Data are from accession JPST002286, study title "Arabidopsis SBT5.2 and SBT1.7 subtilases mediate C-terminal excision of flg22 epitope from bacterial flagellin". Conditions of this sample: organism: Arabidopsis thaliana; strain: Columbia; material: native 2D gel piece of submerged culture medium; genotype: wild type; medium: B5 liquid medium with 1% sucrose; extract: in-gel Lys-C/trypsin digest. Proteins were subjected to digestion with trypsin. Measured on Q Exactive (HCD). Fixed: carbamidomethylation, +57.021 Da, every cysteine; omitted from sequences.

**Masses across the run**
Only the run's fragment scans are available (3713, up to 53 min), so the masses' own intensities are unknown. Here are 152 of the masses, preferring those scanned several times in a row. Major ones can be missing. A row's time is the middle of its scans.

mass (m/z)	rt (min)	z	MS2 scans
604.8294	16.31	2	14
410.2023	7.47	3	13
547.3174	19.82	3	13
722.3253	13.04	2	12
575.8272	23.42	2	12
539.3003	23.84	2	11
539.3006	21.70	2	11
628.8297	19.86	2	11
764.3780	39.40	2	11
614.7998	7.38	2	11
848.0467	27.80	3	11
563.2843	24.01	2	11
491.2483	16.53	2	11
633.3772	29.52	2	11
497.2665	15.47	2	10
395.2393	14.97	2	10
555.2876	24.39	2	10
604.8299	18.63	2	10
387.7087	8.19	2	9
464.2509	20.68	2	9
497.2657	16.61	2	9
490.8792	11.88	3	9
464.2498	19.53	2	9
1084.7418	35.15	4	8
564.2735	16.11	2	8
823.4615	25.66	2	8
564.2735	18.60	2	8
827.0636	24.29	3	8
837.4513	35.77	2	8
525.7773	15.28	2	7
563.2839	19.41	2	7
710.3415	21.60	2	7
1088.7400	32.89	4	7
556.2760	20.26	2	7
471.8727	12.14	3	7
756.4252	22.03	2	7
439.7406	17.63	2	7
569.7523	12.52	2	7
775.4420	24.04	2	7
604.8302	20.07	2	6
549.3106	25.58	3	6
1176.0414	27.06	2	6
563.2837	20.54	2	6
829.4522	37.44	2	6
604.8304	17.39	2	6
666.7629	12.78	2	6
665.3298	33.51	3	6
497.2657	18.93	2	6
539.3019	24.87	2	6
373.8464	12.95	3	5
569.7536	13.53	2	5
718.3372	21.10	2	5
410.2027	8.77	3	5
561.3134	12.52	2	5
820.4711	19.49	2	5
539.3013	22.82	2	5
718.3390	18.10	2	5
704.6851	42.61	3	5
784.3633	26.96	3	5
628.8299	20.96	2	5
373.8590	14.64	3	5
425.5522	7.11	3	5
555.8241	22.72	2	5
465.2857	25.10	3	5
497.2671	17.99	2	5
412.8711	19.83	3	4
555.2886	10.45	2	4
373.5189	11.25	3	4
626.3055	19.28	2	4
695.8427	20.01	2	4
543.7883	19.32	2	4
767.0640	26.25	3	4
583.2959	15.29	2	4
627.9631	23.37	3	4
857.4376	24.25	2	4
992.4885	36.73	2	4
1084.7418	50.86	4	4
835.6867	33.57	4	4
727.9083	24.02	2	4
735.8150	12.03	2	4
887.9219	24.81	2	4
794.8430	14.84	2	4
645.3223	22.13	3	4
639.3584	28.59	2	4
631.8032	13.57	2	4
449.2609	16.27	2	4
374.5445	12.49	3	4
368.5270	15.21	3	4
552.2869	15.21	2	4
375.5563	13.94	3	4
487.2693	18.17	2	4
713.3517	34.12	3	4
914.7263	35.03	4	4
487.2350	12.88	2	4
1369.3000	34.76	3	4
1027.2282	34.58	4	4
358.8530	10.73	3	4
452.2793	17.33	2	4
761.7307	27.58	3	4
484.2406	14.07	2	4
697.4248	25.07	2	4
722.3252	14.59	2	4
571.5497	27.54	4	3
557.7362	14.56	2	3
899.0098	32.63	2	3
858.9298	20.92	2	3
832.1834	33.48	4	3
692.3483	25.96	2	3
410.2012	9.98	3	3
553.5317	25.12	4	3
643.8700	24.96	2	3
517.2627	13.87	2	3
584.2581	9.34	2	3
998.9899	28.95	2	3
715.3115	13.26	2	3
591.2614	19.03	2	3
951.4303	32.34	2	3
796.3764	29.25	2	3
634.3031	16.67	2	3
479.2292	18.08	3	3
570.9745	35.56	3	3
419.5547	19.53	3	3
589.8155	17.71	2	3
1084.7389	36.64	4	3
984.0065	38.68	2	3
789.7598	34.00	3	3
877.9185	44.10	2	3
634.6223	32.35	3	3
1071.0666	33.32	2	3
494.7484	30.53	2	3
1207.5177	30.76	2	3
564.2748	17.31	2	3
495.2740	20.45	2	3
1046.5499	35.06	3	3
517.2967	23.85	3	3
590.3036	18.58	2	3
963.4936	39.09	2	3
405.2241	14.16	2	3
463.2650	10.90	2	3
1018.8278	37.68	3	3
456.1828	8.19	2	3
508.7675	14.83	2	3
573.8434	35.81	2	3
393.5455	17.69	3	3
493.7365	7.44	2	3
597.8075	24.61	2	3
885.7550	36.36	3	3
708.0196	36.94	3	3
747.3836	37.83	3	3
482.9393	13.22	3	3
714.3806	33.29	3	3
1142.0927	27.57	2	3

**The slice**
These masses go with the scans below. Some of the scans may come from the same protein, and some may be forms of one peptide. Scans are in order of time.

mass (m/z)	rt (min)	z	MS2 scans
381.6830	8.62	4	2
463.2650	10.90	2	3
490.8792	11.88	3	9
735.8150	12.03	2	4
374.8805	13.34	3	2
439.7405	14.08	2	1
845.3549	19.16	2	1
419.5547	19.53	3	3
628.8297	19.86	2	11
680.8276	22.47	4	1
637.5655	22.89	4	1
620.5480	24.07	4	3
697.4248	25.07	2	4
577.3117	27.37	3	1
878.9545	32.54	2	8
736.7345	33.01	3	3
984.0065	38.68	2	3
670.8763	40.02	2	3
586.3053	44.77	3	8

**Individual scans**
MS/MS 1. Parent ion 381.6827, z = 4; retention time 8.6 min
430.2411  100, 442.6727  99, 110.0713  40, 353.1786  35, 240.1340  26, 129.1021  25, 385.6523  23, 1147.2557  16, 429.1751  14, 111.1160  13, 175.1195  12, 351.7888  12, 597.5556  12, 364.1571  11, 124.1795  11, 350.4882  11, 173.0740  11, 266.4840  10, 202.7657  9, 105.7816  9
Call: HQDHDHNPLPGTR
Certainty: high
Competing matches: none close
Source protein: Probable inactive purple acid phosphatase 9 (PAP9, Q9ZQ81, Arabidopsis thaliana)
Identified fragments: 110.0713: immonium H, 175.1195: y1, 385.6523: b6 2+, 430.2411: y4, 442.6727: b7 2+

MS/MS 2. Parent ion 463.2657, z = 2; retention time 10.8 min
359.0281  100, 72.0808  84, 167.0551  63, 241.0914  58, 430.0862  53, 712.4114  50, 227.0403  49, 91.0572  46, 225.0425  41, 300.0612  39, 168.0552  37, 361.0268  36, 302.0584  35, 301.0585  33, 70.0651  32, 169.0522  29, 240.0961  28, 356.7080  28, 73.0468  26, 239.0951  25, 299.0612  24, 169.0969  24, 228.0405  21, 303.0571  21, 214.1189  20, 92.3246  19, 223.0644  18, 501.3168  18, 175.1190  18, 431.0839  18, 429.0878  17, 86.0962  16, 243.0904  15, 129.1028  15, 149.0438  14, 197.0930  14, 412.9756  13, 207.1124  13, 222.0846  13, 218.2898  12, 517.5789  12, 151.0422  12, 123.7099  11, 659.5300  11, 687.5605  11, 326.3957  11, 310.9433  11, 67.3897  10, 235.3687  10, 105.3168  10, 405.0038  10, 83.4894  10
Call: no confident match

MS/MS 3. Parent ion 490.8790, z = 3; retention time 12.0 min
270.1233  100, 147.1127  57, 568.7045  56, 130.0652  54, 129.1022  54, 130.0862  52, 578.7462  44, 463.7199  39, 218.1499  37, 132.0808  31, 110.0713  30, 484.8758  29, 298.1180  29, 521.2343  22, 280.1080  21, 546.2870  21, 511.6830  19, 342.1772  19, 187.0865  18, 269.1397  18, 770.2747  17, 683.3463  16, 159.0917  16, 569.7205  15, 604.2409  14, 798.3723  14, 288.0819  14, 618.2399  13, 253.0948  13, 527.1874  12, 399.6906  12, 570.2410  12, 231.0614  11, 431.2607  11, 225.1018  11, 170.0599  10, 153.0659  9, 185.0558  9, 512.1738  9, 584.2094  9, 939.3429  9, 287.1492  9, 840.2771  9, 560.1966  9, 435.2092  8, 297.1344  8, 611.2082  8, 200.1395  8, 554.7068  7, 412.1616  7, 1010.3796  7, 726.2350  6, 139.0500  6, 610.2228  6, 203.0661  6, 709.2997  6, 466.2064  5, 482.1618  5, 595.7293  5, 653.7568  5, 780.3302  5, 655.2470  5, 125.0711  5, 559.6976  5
Call: QWDDGADHDNVAK
Certainty: very high
Competing matches: none close
Source protein: Jacalin-related lectin 10 (JAL10, Q8GWI7, Arabidopsis thaliana)
Identified fragments: 110.0713: immonium H, 129.1022: y1-H2O, 130.0862: y1-NH3, 147.1127: y1, 159.0917: immonium W, 200.1395: y2-H2O, 203.0661: internal DD-CO, 218.1499: y2, 231.0614: internal DD, 253.0948: internal DH, 287.1492: a2, 288.0819: internal DDG, 297.1344: b2-H2O, 298.1180: b2-NH3, 342.1772: y6 2+, 399.6906: y7 2+, 412.1616: b3-H2O, 431.2607: y4, 435.2092: y8 2+, 463.7199: y9 2+, 466.2064: internal HDNV, 482.1618: internal DHDN, 484.8758: prec-H2O 3+, 511.6830: b9-H2O 2+, 512.1738: b9-NH3 2+, 521.2343: y10 2+, 527.1874: b4-H2O, 546.2870: y5, 568.7045: b10-H2O 2+, 578.7462: y11 2+, 584.2094: b5-H2O, 618.2399: b11-H2O 2+, 653.7568: b12-H2O 2+, 655.2470: b6-H2O, 683.3463: y6, 770.2747: b7-H2O, 798.3723: y7

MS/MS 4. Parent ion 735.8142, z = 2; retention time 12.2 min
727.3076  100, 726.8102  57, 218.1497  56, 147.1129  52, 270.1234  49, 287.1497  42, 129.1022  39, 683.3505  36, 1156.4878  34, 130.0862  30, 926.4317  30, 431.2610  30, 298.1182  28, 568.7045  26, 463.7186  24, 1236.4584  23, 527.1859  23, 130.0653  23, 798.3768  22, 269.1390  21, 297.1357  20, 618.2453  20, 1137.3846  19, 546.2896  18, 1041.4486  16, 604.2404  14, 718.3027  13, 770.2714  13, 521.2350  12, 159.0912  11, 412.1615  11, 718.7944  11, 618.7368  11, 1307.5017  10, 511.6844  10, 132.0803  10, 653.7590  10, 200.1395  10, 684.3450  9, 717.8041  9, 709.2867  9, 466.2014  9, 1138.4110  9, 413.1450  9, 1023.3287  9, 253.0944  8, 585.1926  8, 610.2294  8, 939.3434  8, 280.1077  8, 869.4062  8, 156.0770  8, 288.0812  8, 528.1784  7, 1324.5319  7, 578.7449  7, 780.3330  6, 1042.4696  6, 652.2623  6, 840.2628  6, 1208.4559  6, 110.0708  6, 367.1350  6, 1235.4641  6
The same neutral mass as scan 3, in a different charge state and at about the same time. Recurring here: scan 3's y2, y4, y5, y6, y7, y9 2+, y10 2+ and y11 2+.
Call: QWDDGADHDNVAK
Certainty: very high
Competing matches: none close
Source protein: Jacalin-related lectin 10 (JAL10, Q8GWI7, Arabidopsis thaliana)
Identified fragments: 110.0708: immonium H, 129.1022: y1-H2O, 130.0862: y1-NH3, 147.1129: y1, 159.0912: immonium W, 200.1395: y2-H2O, 218.1497: y2, 253.0944: internal DH, 287.1497: a2, 288.0812: internal DDG, 297.1357: b2-H2O, 298.1182: b2-NH3, 367.1350: internal HDN, 412.1615: b3-H2O, 413.1450: b3-NH3, 431.2610: y4, 463.7186: y9 2+, 466.2014: internal HDNV, 511.6844: b9-H2O 2+, 521.2350: y10 2+, 527.1859: b4-H2O, 528.1784: b4-NH3, 546.2896: y5, 568.7045: b10-H2O 2+, 578.7449: y11 2+, 585.1926: b5-NH3, 618.2453: b11-H2O 2+, 618.7368: b11-NH3 2+, 653.7590: b12-H2O 2+, 683.3505: y6, 726.8102: prec-H2O 2+, 727.3076: prec-NH3 2+, 770.2714: b7-H2O, 798.3768: y7, 869.4062: y8, 926.4317: y9, 1023.3287: b9-NH3, 1041.4486: y10, 1137.3846: b10-NH3, 1156.4878: y11, 1235.4641: b11-H2O, 1236.4584: b11-NH3, 1307.5017: b12-NH3, 1324.5319: b12

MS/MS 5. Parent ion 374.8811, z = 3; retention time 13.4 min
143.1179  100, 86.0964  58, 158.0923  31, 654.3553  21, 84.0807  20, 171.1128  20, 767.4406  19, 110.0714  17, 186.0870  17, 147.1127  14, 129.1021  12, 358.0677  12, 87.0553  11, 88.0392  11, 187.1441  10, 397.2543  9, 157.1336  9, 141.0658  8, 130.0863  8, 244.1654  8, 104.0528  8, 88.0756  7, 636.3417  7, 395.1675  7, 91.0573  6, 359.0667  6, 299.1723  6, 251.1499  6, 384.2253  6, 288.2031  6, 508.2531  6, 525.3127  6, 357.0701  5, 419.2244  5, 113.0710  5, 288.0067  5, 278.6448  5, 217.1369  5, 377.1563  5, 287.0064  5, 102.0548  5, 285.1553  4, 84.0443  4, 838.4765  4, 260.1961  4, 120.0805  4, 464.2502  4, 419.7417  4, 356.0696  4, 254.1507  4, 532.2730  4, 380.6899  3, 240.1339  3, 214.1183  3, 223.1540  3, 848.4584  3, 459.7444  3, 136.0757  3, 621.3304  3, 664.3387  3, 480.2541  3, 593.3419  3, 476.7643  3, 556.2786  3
Call: AVNALEQHIK
Certainty: very high
Competing matches: none close
Source protein: UDP-arabinopyranose mutase 2 (RGP2, Q9LFW1, Arabidopsis thaliana) (or a close relative)
Identified fragments: 84.0443: immonium E-H2O, 84.0807: immonium K-NH3, 86.0964: immonium L/I, 87.0553: immonium N, 102.0548: immonium E, 110.0714: immonium H, 129.1021: y1-H2O, 130.0863: y1-NH3, 143.1179: a2, 147.1127: y1, 158.0923: internal NA-CO, 171.1128: b2, 186.0870: internal NA, 214.1183: internal VN, 223.1540: internal HI-CO, 251.1499: internal HI, 260.1961: y2, 285.1553: b3, 299.1723: internal NAL, 377.1563: internal EQH-H2O, 384.2253: y6 2+, 395.1675: internal EQH, 397.2543: y3, 419.7417: y7 2+, 476.7643: y8 2+, 480.2541: b9-NH3 2+, 508.2531: internal LEQH, 525.3127: y4, 636.3417: y5-H2O, 654.3553: y5, 767.4406: y6, 838.4765: y7

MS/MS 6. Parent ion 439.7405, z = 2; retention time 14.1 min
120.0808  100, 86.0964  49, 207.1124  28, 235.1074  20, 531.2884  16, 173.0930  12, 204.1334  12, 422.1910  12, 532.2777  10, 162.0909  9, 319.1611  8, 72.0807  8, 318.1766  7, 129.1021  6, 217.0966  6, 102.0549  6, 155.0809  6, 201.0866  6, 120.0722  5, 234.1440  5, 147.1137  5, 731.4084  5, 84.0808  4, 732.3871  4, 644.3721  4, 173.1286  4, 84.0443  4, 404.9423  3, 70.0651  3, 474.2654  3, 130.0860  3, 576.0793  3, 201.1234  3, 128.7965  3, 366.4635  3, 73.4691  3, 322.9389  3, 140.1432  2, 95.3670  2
Call: FSLGGVNGK
Certainty: very high
Competing matches: none close
Source protein: Jacalin-related lectin 10 (JAL10, Q8GWI7, Arabidopsis thaliana) (or a close relative)
Identified fragments: 72.0807: immonium V, 84.0808: immonium K-NH3, 86.0964: immonium L/I, 120.0808: immonium F, 129.1021: y1-H2O, 130.0860: y1-NH3, 147.1137: y1, 173.1286: internal SL-CO, 201.1234: internal SL, 204.1334: y2, 207.1124: a2, 217.0966: b2-H2O, 235.1074: b2, 318.1766: y3, 474.2654: y5, 531.2884: y6, 644.3721: y7, 731.4084: y8

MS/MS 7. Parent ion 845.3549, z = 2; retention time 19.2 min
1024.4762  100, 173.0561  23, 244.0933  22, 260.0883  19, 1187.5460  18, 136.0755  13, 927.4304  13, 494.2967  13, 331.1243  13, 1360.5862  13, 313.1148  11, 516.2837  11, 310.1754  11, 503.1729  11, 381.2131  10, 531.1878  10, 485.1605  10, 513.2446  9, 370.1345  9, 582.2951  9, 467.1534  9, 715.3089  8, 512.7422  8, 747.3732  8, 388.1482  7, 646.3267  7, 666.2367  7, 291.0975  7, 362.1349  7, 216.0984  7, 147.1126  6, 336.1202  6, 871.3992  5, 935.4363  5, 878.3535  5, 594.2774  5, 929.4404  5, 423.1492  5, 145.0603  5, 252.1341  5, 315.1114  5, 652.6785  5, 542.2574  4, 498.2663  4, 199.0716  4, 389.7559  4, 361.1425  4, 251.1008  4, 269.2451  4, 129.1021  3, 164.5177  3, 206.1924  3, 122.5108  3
Call: DGASGDYPGCTDLAYK
Certainty: very high
Competing matches: none close
Source protein: Glycerophosphodiester phosphodiesterase GDPDL3 (GDPDL3, Q9SZ11, Arabidopsis thaliana)
Identified fragments: 129.1021: y1-H2O, 136.0755: immonium Y, 145.0603: a2, 147.1126: y1, 173.0561: b2, 216.0984: a3, 244.0933: b3, 260.0883: internal SGD, 310.1754: y2, 313.1148: b4-H2O, 315.1114: internal PGC, 331.1243: b4, 336.1202: internal GDY, 370.1345: b5-H2O, 381.2131: y3, 388.1482: b5, 423.1492: internal SGDY, 485.1605: b6-H2O, 494.2967: y4, 503.1729: b6, 512.7422: y9 2+, 513.2446: y9 2+ isotope, 531.1878: internal PGCTD, 594.2774: y10 2+, 666.2367: b7, 715.3089: y13-NH3 2+, 927.4304: y8, 1024.4762: y9, 1187.5460: y10

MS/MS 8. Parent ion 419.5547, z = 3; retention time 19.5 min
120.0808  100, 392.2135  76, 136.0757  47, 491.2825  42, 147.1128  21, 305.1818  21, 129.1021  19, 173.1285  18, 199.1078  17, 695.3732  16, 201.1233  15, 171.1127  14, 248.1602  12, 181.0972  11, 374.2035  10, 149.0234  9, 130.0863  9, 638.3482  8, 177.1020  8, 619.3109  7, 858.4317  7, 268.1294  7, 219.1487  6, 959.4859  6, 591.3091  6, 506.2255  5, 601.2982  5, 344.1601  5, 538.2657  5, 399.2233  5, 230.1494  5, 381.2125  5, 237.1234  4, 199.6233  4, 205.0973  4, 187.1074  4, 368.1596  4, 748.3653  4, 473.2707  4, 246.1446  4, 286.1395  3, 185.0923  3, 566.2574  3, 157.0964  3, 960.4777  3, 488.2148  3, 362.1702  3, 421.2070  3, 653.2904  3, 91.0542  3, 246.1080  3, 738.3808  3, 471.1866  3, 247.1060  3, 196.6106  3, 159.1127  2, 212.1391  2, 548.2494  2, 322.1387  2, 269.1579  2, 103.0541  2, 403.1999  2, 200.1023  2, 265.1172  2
Call: ISPTYGFVSGTK
Certainty: very high
Competing matches: none close
Source protein: Jacalin-related lectin 10 (JAL10, Q8GWI7, Arabidopsis thaliana)
Identified fragments: 120.0808: immonium F, 129.1021: y1-H2O, 130.0863: y1-NH3, 136.0757: immonium Y, 147.1128: y1, 157.0964: internal SP-CO, 159.1127: internal VS-CO, 171.1127: internal PT-CO, 173.1285: a2, 177.1020: internal GF-CO, 181.0972: internal PT-H2O, 185.0923: internal SP, 187.1074: internal VS, 196.6106: y4 2+, 199.1078: internal PT, 201.1233: b2, 205.0973: internal GF, 230.1494: y2-H2O, 237.1234: internal TY-CO, 246.1080: internal SGT, 246.1446: y5 2+, 247.1060: internal TY-H2O, 248.1602: y2, 265.1172: internal TY, 268.1294: internal SPT-H2O, 286.1395: internal SPT, 305.1818: y3, 322.1387: internal TYG, 344.1601: internal PTY-H2O, 362.1702: internal PTY, 368.1596: internal YGF, 374.2035: y4-H2O, 381.2125: b4-H2O, 392.2135: y4, 399.2233: b4, 421.2070: y8-NH3 2+, 473.2707: y5-H2O, 491.2825: y5, 566.2574: internal PTYGF, 591.3091: a6, 601.2982: b6-H2O, 619.3109: b6, 638.3482: y6, 695.3732: y7, 748.3653: b7-H2O, 858.4317: y8, 959.4859: y9

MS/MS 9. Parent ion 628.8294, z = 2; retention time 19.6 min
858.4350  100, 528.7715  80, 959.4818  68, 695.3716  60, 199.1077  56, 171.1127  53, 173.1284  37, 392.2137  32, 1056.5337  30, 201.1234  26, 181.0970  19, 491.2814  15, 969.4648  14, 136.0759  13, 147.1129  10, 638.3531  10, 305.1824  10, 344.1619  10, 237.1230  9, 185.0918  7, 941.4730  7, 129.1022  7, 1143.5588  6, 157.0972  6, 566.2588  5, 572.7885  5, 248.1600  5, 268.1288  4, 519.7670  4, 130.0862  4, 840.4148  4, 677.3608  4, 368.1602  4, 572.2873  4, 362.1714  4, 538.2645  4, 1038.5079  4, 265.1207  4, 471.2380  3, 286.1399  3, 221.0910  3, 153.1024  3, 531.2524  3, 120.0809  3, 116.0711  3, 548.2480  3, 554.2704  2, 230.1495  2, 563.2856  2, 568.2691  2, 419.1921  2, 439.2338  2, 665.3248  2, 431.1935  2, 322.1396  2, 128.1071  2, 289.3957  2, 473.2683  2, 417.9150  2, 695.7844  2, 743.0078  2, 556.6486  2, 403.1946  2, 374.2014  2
The same neutral mass as scan 8, in a different charge state and at about the same time. Recurring here: scan 8's y2, y3, y4, y5, y6, y7, y8 and y9.
Call: ISPTYGFVSGTK
Certainty: very high
Competing matches: none close
Source protein: Jacalin-related lectin 10 (JAL10, Q8GWI7, Arabidopsis thaliana)
Identified fragments: 120.0809: immonium F, 129.1022: y1-H2O, 130.0862: y1-NH3, 136.0759: immonium Y, 147.1129: y1, 157.0972: internal SP-CO, 171.1127: internal PT-CO, 173.1284: a2, 181.0970: internal PT-H2O, 185.0918: internal SP, 199.1077: internal PT, 201.1234: b2, 221.0910: internal YG, 230.1495: y2-H2O, 248.1600: y2, 268.1288: internal SPT-H2O, 286.1399: internal SPT, 305.1824: y3, 322.1396: internal TYG, 344.1619: internal PTY-H2O, 362.1714: internal PTY, 368.1602: internal YGF, 374.2014: y4-H2O, 392.2137: y4, 419.1921: internal PTYG, 471.2380: y9-H2O 2+, 473.2683: y5-H2O, 491.2814: y5, 519.7670: y10-H2O 2+, 528.7715: y10 2+, 563.2856: y11-H2O 2+, 566.2588: internal PTYGF, 572.2873: y11 2+, 572.7885: y11 2+ isotope, 638.3531: y6, 665.3248: internal PTYGFV, 677.3608: y7-H2O, 695.3716: y7, 858.4350: y8, 941.4730: y9-H2O, 959.4818: y9, 1056.5337: y10, 1143.5588: y11

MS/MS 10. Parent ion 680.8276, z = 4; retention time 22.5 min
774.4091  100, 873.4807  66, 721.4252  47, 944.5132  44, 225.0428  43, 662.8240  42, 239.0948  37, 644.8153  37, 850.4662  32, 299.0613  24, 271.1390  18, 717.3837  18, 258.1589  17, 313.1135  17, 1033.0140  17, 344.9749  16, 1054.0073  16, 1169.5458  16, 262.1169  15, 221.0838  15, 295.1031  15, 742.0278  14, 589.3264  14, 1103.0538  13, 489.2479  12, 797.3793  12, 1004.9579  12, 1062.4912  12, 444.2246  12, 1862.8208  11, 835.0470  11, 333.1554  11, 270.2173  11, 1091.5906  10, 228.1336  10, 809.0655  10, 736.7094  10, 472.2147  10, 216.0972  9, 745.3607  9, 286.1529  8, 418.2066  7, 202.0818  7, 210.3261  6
Call: no confident match

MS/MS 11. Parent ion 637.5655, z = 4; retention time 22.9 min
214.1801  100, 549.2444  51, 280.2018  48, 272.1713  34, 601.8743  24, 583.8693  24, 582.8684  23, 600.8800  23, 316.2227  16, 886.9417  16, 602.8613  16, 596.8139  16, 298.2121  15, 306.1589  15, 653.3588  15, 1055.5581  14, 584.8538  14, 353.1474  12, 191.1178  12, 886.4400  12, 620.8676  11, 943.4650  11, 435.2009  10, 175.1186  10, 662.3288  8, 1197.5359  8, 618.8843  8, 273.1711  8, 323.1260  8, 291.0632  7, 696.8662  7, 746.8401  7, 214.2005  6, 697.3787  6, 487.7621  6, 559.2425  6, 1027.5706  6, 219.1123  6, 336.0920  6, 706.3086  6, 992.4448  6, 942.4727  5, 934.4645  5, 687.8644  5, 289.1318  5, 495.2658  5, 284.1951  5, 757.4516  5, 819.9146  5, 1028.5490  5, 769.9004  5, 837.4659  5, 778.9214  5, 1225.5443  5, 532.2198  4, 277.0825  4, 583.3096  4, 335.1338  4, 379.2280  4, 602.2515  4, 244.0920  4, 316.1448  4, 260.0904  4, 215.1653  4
Call: FAVNRPEQIHLSYTDNINEMR
Certainty: very high
Competing matches: none close
Source protein: Probable inactive purple acid phosphatase 9 (PAP9, Q9ZQ81, Arabidopsis thaliana)
Identified fragments: 175.1186: y1, 191.1178: a2, 219.1123: b2, 289.1318: y2-NH3, 306.1589: y2, 435.2009: y3, 532.2198: y4-NH3, 549.2444: y4, 596.8139: b10 2+, 653.3588: b11 2+, 662.3288: y5, 687.8644: b12-H2O 2+, 696.8662: b12 2+, 746.8401: y12 2+, 819.9146: b14-H2O 2+, 886.4400: b15 2+, 886.9417: b15 2+ isotope, 934.4645: b16-H2O 2+, 942.4727: b8, 943.4650: b16 2+, 992.4448: y8, 1027.5706: a9, 1055.5581: b9

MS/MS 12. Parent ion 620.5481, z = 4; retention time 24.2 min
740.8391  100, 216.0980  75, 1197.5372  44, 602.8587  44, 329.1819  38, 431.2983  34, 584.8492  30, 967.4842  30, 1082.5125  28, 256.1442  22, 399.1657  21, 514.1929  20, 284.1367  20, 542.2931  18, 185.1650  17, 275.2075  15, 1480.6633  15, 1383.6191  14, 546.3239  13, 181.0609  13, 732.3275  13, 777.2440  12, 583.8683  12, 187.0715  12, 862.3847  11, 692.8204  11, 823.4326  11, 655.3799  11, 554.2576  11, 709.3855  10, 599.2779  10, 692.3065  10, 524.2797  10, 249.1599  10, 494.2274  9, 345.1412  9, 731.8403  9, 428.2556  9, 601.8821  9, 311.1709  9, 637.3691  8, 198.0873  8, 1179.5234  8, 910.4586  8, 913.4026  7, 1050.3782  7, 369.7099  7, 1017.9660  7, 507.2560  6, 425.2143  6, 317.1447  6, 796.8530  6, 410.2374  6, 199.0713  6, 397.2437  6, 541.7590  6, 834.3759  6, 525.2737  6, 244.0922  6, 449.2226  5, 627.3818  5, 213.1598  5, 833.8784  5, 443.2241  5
Call: SQLVGGLTGGEPWDDGSNYDGVKK
Certainty: very high
Competing matches: none close
Source protein: Jacalin-related lectin 10 (JAL10, Q8GWI7, Arabidopsis thaliana)
Identified fragments: 185.1650: internal LV-CO, 187.0715: internal GE, 198.0873: b2-H2O, 199.0713: b2-NH3, 213.1598: internal LV, 216.0980: b2, 244.0922: internal GGE, 256.1442: internal PW-CO, 275.2075: y2, 284.1367: internal PW, 311.1709: b3-H2O, 329.1819: b3, 345.1412: internal TGGE, 399.1657: internal PWD, 410.2374: b4-H2O, 428.2556: b4, 431.2983: y4, 494.2274: y13 3+, 514.1929: internal PWDD, 524.2797: b6-H2O, 541.7590: y10 2+, 542.2931: b6, 546.3239: y5, 599.2779: y11 2+, 627.3818: a7, 637.3691: b7-H2O, 655.3799: b7, 692.3065: y12 2+, 709.3855: y6, 731.8403: y13-H2O 2+, 732.3275: y13-NH3 2+, 740.8391: y13 2+, 796.8530: y14-NH3 2+, 823.4326: y7, 833.8784: y15 2+, 834.3759: y15 2+ isotope, 862.3847: y16 2+, 910.4586: y8, 967.4842: y9, 1017.9660: y20-NH3 2+, 1082.5125: y10, 1179.5234: y11-H2O, 1197.5372: y11, 1383.6191: y12, 1480.6633: y13

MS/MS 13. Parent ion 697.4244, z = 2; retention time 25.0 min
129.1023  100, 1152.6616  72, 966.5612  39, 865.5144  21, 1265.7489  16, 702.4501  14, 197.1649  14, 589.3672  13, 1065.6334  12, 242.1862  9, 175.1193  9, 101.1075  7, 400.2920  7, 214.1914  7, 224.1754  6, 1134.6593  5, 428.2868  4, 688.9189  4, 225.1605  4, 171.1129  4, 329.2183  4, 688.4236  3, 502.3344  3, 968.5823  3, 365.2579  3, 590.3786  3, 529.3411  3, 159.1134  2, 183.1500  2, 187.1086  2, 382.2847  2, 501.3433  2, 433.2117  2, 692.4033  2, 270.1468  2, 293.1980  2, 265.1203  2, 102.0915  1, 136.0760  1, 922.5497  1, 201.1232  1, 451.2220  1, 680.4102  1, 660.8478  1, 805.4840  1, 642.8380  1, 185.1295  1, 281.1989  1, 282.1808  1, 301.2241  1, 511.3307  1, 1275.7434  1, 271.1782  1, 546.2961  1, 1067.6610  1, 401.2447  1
Call: KISVTYISTLIR
Certainty: very high
Competing matches: none close
Source protein: Jacalin-related lectin 10 (JAL10, Q8GWI7, Arabidopsis thaliana)
Identified fragments: 101.1075: a1, 136.0760: immonium Y, 159.1134: internal SV-CO, 175.1193: y1, 187.1086: internal SV, 201.1232: internal IS, 214.1914: a2, 224.1754: b2-H2O, 225.1605: b2-NH3, 242.1862: b2, 265.1203: internal TY, 271.1782: y2-NH3, 301.2241: a3, 329.2183: b3, 400.2920: a4, 428.2868: b4, 451.2220: internal SVTY, 502.3344: y4, 589.3672: y5, 688.4236: prec-H2O 2+, 688.9189: prec-H2O 2+ isotope, 692.4033: b6, 702.4501: y6, 805.4840: b7, 865.5144: y7, 966.5612: y8, 1065.6334: y9, 1134.6593: y10-H2O, 1152.6616: y10, 1265.7489: y11

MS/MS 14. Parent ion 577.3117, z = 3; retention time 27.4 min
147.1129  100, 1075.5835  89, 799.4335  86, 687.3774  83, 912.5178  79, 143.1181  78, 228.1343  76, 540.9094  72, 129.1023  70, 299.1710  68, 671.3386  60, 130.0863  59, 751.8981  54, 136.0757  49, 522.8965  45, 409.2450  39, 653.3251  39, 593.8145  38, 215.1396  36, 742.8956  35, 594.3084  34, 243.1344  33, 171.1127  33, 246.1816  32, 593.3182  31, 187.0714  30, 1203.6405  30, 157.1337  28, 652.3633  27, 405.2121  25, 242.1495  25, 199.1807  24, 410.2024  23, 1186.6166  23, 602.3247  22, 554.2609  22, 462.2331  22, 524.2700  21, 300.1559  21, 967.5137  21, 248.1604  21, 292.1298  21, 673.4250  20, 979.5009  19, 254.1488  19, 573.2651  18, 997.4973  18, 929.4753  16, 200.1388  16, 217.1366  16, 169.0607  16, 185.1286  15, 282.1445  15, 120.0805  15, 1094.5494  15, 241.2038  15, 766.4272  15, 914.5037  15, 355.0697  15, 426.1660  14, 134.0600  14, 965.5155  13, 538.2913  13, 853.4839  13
Call: GGLEGIQYIKFDYVK
Certainty: very high
Competing matches: none close
Source protein: Jacalin-related lectin 10 (JAL10, Q8GWI7, Arabidopsis thaliana) (or a close relative)
Identified fragments: 120.0805: immonium F, 129.1023: y1-H2O, 130.0863: y1-NH3, 136.0757: immonium Y, 143.1181: internal GL-CO, 147.1129: y1, 169.0607: internal EG-H2O, 171.1127: internal GL, 187.0714: internal EG, 200.1388: a3, 215.1396: internal LE-CO, 228.1343: b3, 242.1495: internal IQ, 243.1344: internal LE, 246.1816: y2, 282.1445: internal GLE-H2O, 292.1298: internal QY, 299.1710: internal GIQ, 300.1559: internal GLE, 405.2121: internal IQY, 409.2450: y3, 426.1660: internal FDY, 462.2331: internal GIQY, 524.2700: y4, 538.2913: y8 2+, 554.2609: internal KFDY, 593.3182: y9-H2O 2+, 593.8145: y9-NH3 2+, 602.3247: y9 2+, 653.3251: y5-H2O, 671.3386: y5, 687.3774: y11 2+, 742.8956: y12-H2O 2+, 751.8981: y12 2+, 799.4335: y6, 912.5178: y7, 1075.5835: y8, 1186.6166: y9-NH3, 1203.6405: y9

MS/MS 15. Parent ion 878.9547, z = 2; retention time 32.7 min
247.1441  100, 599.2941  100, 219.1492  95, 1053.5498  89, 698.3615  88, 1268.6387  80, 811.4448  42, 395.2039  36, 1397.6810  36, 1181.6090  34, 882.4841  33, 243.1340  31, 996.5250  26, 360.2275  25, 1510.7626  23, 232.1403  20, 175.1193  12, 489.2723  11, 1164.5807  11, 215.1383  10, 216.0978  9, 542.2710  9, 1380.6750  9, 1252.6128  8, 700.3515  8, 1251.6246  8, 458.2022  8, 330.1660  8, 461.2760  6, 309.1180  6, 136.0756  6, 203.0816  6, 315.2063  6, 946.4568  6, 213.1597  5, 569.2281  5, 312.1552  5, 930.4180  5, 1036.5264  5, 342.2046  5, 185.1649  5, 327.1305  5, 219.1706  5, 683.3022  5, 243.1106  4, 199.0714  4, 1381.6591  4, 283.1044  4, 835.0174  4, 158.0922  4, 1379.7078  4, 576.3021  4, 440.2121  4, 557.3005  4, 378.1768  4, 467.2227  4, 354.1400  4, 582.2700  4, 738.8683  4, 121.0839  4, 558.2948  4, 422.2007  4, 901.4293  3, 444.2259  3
Call: FVLESQGNAIVGFYGR
Certainty: very high
Competing matches: none close
Source protein: Jacalin-related lectin 10 (JAL10, Q8GWI7, Arabidopsis thaliana) (or a close relative)
Identified fragments: 136.0756: immonium Y, 158.0922: y1-NH3, 175.1193: y1, 185.1649: internal VL-CO, 213.1597: internal VL, 215.1383: internal LE-CO, 216.0978: internal SQ, 219.1492: a2, 232.1403: y2, 243.1106: internal GNA, 243.1340: internal LE, 247.1441: b2, 312.1552: internal LES-H2O, 330.1660: internal LES, 342.2046: internal VLE, 360.2275: b3, 378.1768: y3-NH3, 395.2039: y3, 461.2760: a4, 489.2723: b4, 542.2710: y4, 558.2948: b5-H2O, 576.3021: b5, 582.2700: y5-NH3, 599.2941: y5, 698.3615: y6, 811.4448: y7, 882.4841: y8, 946.4568: b9, 996.5250: y9, 1036.5264: y10-NH3, 1053.5498: y10, 1164.5807: y11-NH3, 1181.6090: y11, 1268.6387: y12, 1397.6810: y13, 1510.7626: y14

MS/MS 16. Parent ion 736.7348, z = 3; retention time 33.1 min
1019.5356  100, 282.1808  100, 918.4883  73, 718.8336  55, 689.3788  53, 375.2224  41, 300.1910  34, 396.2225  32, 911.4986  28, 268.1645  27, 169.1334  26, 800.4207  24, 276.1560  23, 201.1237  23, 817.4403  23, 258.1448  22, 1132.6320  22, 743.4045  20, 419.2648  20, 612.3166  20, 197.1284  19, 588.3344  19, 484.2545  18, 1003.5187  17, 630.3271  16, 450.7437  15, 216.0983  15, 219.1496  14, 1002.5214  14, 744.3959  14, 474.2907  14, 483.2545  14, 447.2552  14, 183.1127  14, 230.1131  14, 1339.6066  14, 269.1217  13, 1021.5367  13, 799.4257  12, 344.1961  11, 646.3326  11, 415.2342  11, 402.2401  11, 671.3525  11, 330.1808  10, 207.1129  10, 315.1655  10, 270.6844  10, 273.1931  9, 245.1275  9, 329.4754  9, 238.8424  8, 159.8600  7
Call: LSVFPVAQSFITTQTNVVEK
Certainty: very high
Competing matches: none close
Source protein: Glycerophosphodiester phosphodiesterase GDPDL3 (GDPDL3, Q9SZ11, Arabidopsis thaliana)
Identified fragments: 169.1334: internal PV-CO, 183.1127: b2-H2O, 197.1284: internal PV, 201.1237: b2, 216.0983: internal QS, 230.1131: internal TQ, 245.1275: internal FP, 258.1448: y2-H2O, 268.1645: internal PVA, 276.1560: y2, 282.1808: b3-H2O, 300.1910: b3, 315.1655: internal TNV, 344.1961: internal VFP, 375.2224: y3, 396.2225: internal PVAQ, 415.2342: internal FPVA, 419.2648: a4, 447.2552: b4, 450.7437: y8-H2O 2+, 474.2907: y4, 483.2545: internal PVAQS, 588.3344: y5, 630.3271: internal PVAQSF, 689.3788: y6, 799.4257: y7-H2O, 800.4207: y7-NH3, 817.4403: y7, 911.4986: b9-H2O, 918.4883: y8, 1002.5214: y9-NH3, 1003.5187: y9-NH3 isotope, 1019.5356: y9, 1132.6320: y10

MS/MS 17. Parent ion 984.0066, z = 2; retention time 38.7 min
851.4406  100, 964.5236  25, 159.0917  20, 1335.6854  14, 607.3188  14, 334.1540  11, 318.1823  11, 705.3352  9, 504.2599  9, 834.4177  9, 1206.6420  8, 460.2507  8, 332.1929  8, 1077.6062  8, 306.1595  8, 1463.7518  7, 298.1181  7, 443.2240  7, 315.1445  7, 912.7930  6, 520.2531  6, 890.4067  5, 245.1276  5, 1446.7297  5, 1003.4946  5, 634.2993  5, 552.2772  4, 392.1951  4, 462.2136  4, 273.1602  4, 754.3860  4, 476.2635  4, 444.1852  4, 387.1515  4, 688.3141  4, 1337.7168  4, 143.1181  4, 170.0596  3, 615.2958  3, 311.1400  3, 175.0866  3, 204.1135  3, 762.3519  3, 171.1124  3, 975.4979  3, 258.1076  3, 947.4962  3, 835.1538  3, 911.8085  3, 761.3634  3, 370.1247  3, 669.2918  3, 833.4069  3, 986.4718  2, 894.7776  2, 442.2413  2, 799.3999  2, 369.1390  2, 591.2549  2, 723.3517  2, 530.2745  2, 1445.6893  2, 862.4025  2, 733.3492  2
Call: GIFWQEEIIPFFQNAK
Certainty: very high
Competing matches: none close
Source protein: UDP-arabinopyranose mutase 2 (RGP2, Q9LFW1, Arabidopsis thaliana)
Identified fragments: 143.1181: a2, 159.0917: immonium W, 171.1124: b2, 245.1276: internal PF, 258.1076: internal QE, 306.1595: internal FW-CO, 315.1445: internal WQ, 318.1823: b3, 332.1929: y3, 334.1540: internal FW, 369.1390: internal QEE-H2O, 387.1515: internal QEE, 392.1951: internal PFF, 442.2413: y4-H2O, 443.2240: y4-NH3, 444.1852: internal WQE, 460.2507: y4, 462.2136: internal FWQ, 476.2635: a4, 504.2599: b4, 520.2531: internal PFFQ, 591.2549: internal FWQE, 607.3188: y5, 615.2958: b5-NH3, 634.2993: internal PFFQN, 705.3352: internal PFFQNA, 754.3860: y6, 761.3634: b6, 834.4177: y7-NH3, 851.4406: y7, 862.4025: a7, 890.4067: b7, 947.4962: y8-NH3, 964.5236: y8, 975.4979: prec-NH3 2+, 1003.4946: b8, 1077.6062: y9, 1206.6420: y10, 1335.6854: y11, 1446.7297: y12-NH3, 1463.7518: y12

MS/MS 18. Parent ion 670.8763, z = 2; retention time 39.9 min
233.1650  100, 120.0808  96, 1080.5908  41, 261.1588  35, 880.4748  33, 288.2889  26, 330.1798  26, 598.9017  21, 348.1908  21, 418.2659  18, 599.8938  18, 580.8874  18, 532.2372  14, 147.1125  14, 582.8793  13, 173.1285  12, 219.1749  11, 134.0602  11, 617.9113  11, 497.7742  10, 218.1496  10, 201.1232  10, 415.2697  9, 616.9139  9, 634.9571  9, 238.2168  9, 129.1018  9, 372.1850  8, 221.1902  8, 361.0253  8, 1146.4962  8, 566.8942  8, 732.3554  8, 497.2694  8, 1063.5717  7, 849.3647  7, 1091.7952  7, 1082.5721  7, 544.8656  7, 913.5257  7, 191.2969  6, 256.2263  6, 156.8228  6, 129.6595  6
Call: LFSLSDFLSLAK
Certainty: very high
Competing matches: none close
Source protein: Glycerophosphodiester phosphodiesterase GDPDL3 (GDPDL3, Q9SZ11, Arabidopsis thaliana)
Identified fragments: 120.0808: immonium F, 129.1018: y1-H2O, 147.1125: y1, 201.1232: y2-NH3, 218.1496: y2, 233.1650: a2, 261.1588: b2, 330.1798: b3-H2O, 348.1908: b3, 418.2659: y4, 880.4748: y8, 1063.5717: y10-NH3, 1080.5908: y10

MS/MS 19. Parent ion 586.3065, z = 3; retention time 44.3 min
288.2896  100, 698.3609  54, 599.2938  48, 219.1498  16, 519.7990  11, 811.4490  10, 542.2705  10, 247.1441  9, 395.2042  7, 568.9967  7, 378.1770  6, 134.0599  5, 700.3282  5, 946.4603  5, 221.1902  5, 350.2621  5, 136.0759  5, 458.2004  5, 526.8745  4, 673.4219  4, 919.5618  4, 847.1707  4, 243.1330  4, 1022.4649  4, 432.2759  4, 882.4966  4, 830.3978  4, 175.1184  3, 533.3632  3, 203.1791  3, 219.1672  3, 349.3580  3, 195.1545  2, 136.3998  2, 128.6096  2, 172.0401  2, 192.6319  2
The same neutral mass as scan 15, at another charge, but 12 min later. Shared peaks include that scan's b9, y1, y3, y4, y5, y6, y7 and y8.
Call: FVLESQGNAIVGFYGR
Certainty: very high
Competing matches: none close
Source protein: Jacalin-related lectin 10 (JAL10, Q8GWI7, Arabidopsis thaliana) (or a close relative)
Identified fragments: 136.0759: immonium Y, 175.1184: y1, 219.1498: a2, 243.1330: internal LE, 247.1441: b2, 378.1770: y3-NH3, 395.2042: y3, 542.2705: y4, 599.2938: y5, 698.3609: y6, 811.4490: y7, 882.4966: y8, 946.4603: b9

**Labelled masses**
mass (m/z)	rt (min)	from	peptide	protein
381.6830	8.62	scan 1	HQDHDHNPLPGTR	PAP9
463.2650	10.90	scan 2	unknown	-
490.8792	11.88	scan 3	QWDDGADHDNVAK	JAL10
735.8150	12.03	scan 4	QWDDGADHDNVAK	JAL10
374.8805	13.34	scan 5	AVNALEQHIK	RGP2 (or a close relative)
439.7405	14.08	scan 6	FSLGGVNGK	JAL10 (or a close relative)
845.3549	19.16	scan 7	DGASGDYPGCTDLAYK	GDPDL3
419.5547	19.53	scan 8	ISPTYGFVSGTK	JAL10
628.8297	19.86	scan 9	ISPTYGFVSGTK	JAL10
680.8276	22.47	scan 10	unknown	-
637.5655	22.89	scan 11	FAVNRPEQIHLSYTDNINEMR	PAP9
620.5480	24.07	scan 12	SQLVGGLTGGEPWDDGSNYDGVKK	JAL10
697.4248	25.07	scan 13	KISVTYISTLIR	JAL10
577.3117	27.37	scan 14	GGLEGIQYIKFDYVK	JAL10 (or a close relative)
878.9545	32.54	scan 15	FVLESQGNAIVGFYGR	JAL10 (or a close relative)
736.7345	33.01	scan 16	LSVFPVAQSFITTQTNVVEK	GDPDL3
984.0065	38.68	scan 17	GIFWQEEIIPFFQNAK	RGP2
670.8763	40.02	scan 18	LFSLSDFLSLAK	GDPDL3
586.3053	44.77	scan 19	FVLESQGNAIVGFYGR	JAL10 (or a close relative)

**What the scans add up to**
- Scans 1 and 11: 2 peptides of Probable inactive purple acid phosphatase 9 (PAP9, Q9ZQ81, Arabidopsis thaliana). These scans cover residues 113-125 and 138-158 of its 651 residues.
- Scans 3, 4, 6, 8, 9, 12, 13, 14, 15 and 19: 7 peptides of Jacalin-related lectin 10 (JAL10, Q8GWI7, Arabidopsis thaliana). These scans cover residues 36-48, 53-67, 135-143, 171-205 and 271-298 of its 315 residues. 3 of the peptides could also come from a close relative.
- Scans 5 and 17: 2 peptides of UDP-arabinopyranose mutase 2 (RGP2, Q9LFW1, Arabidopsis thaliana). These scans cover residues 123-132 and 289-304 of its 360 residues. 1 of the peptides could also come from a close relative.
- Scans 7, 16 and 18: 3 peptides of Glycerophosphodiester phosphodiesterase GDPDL3 (GDPDL3, Q9SZ11, Arabidopsis thaliana). These scans cover residues 366-381, 476-487 and 586-605 of its 759 residues.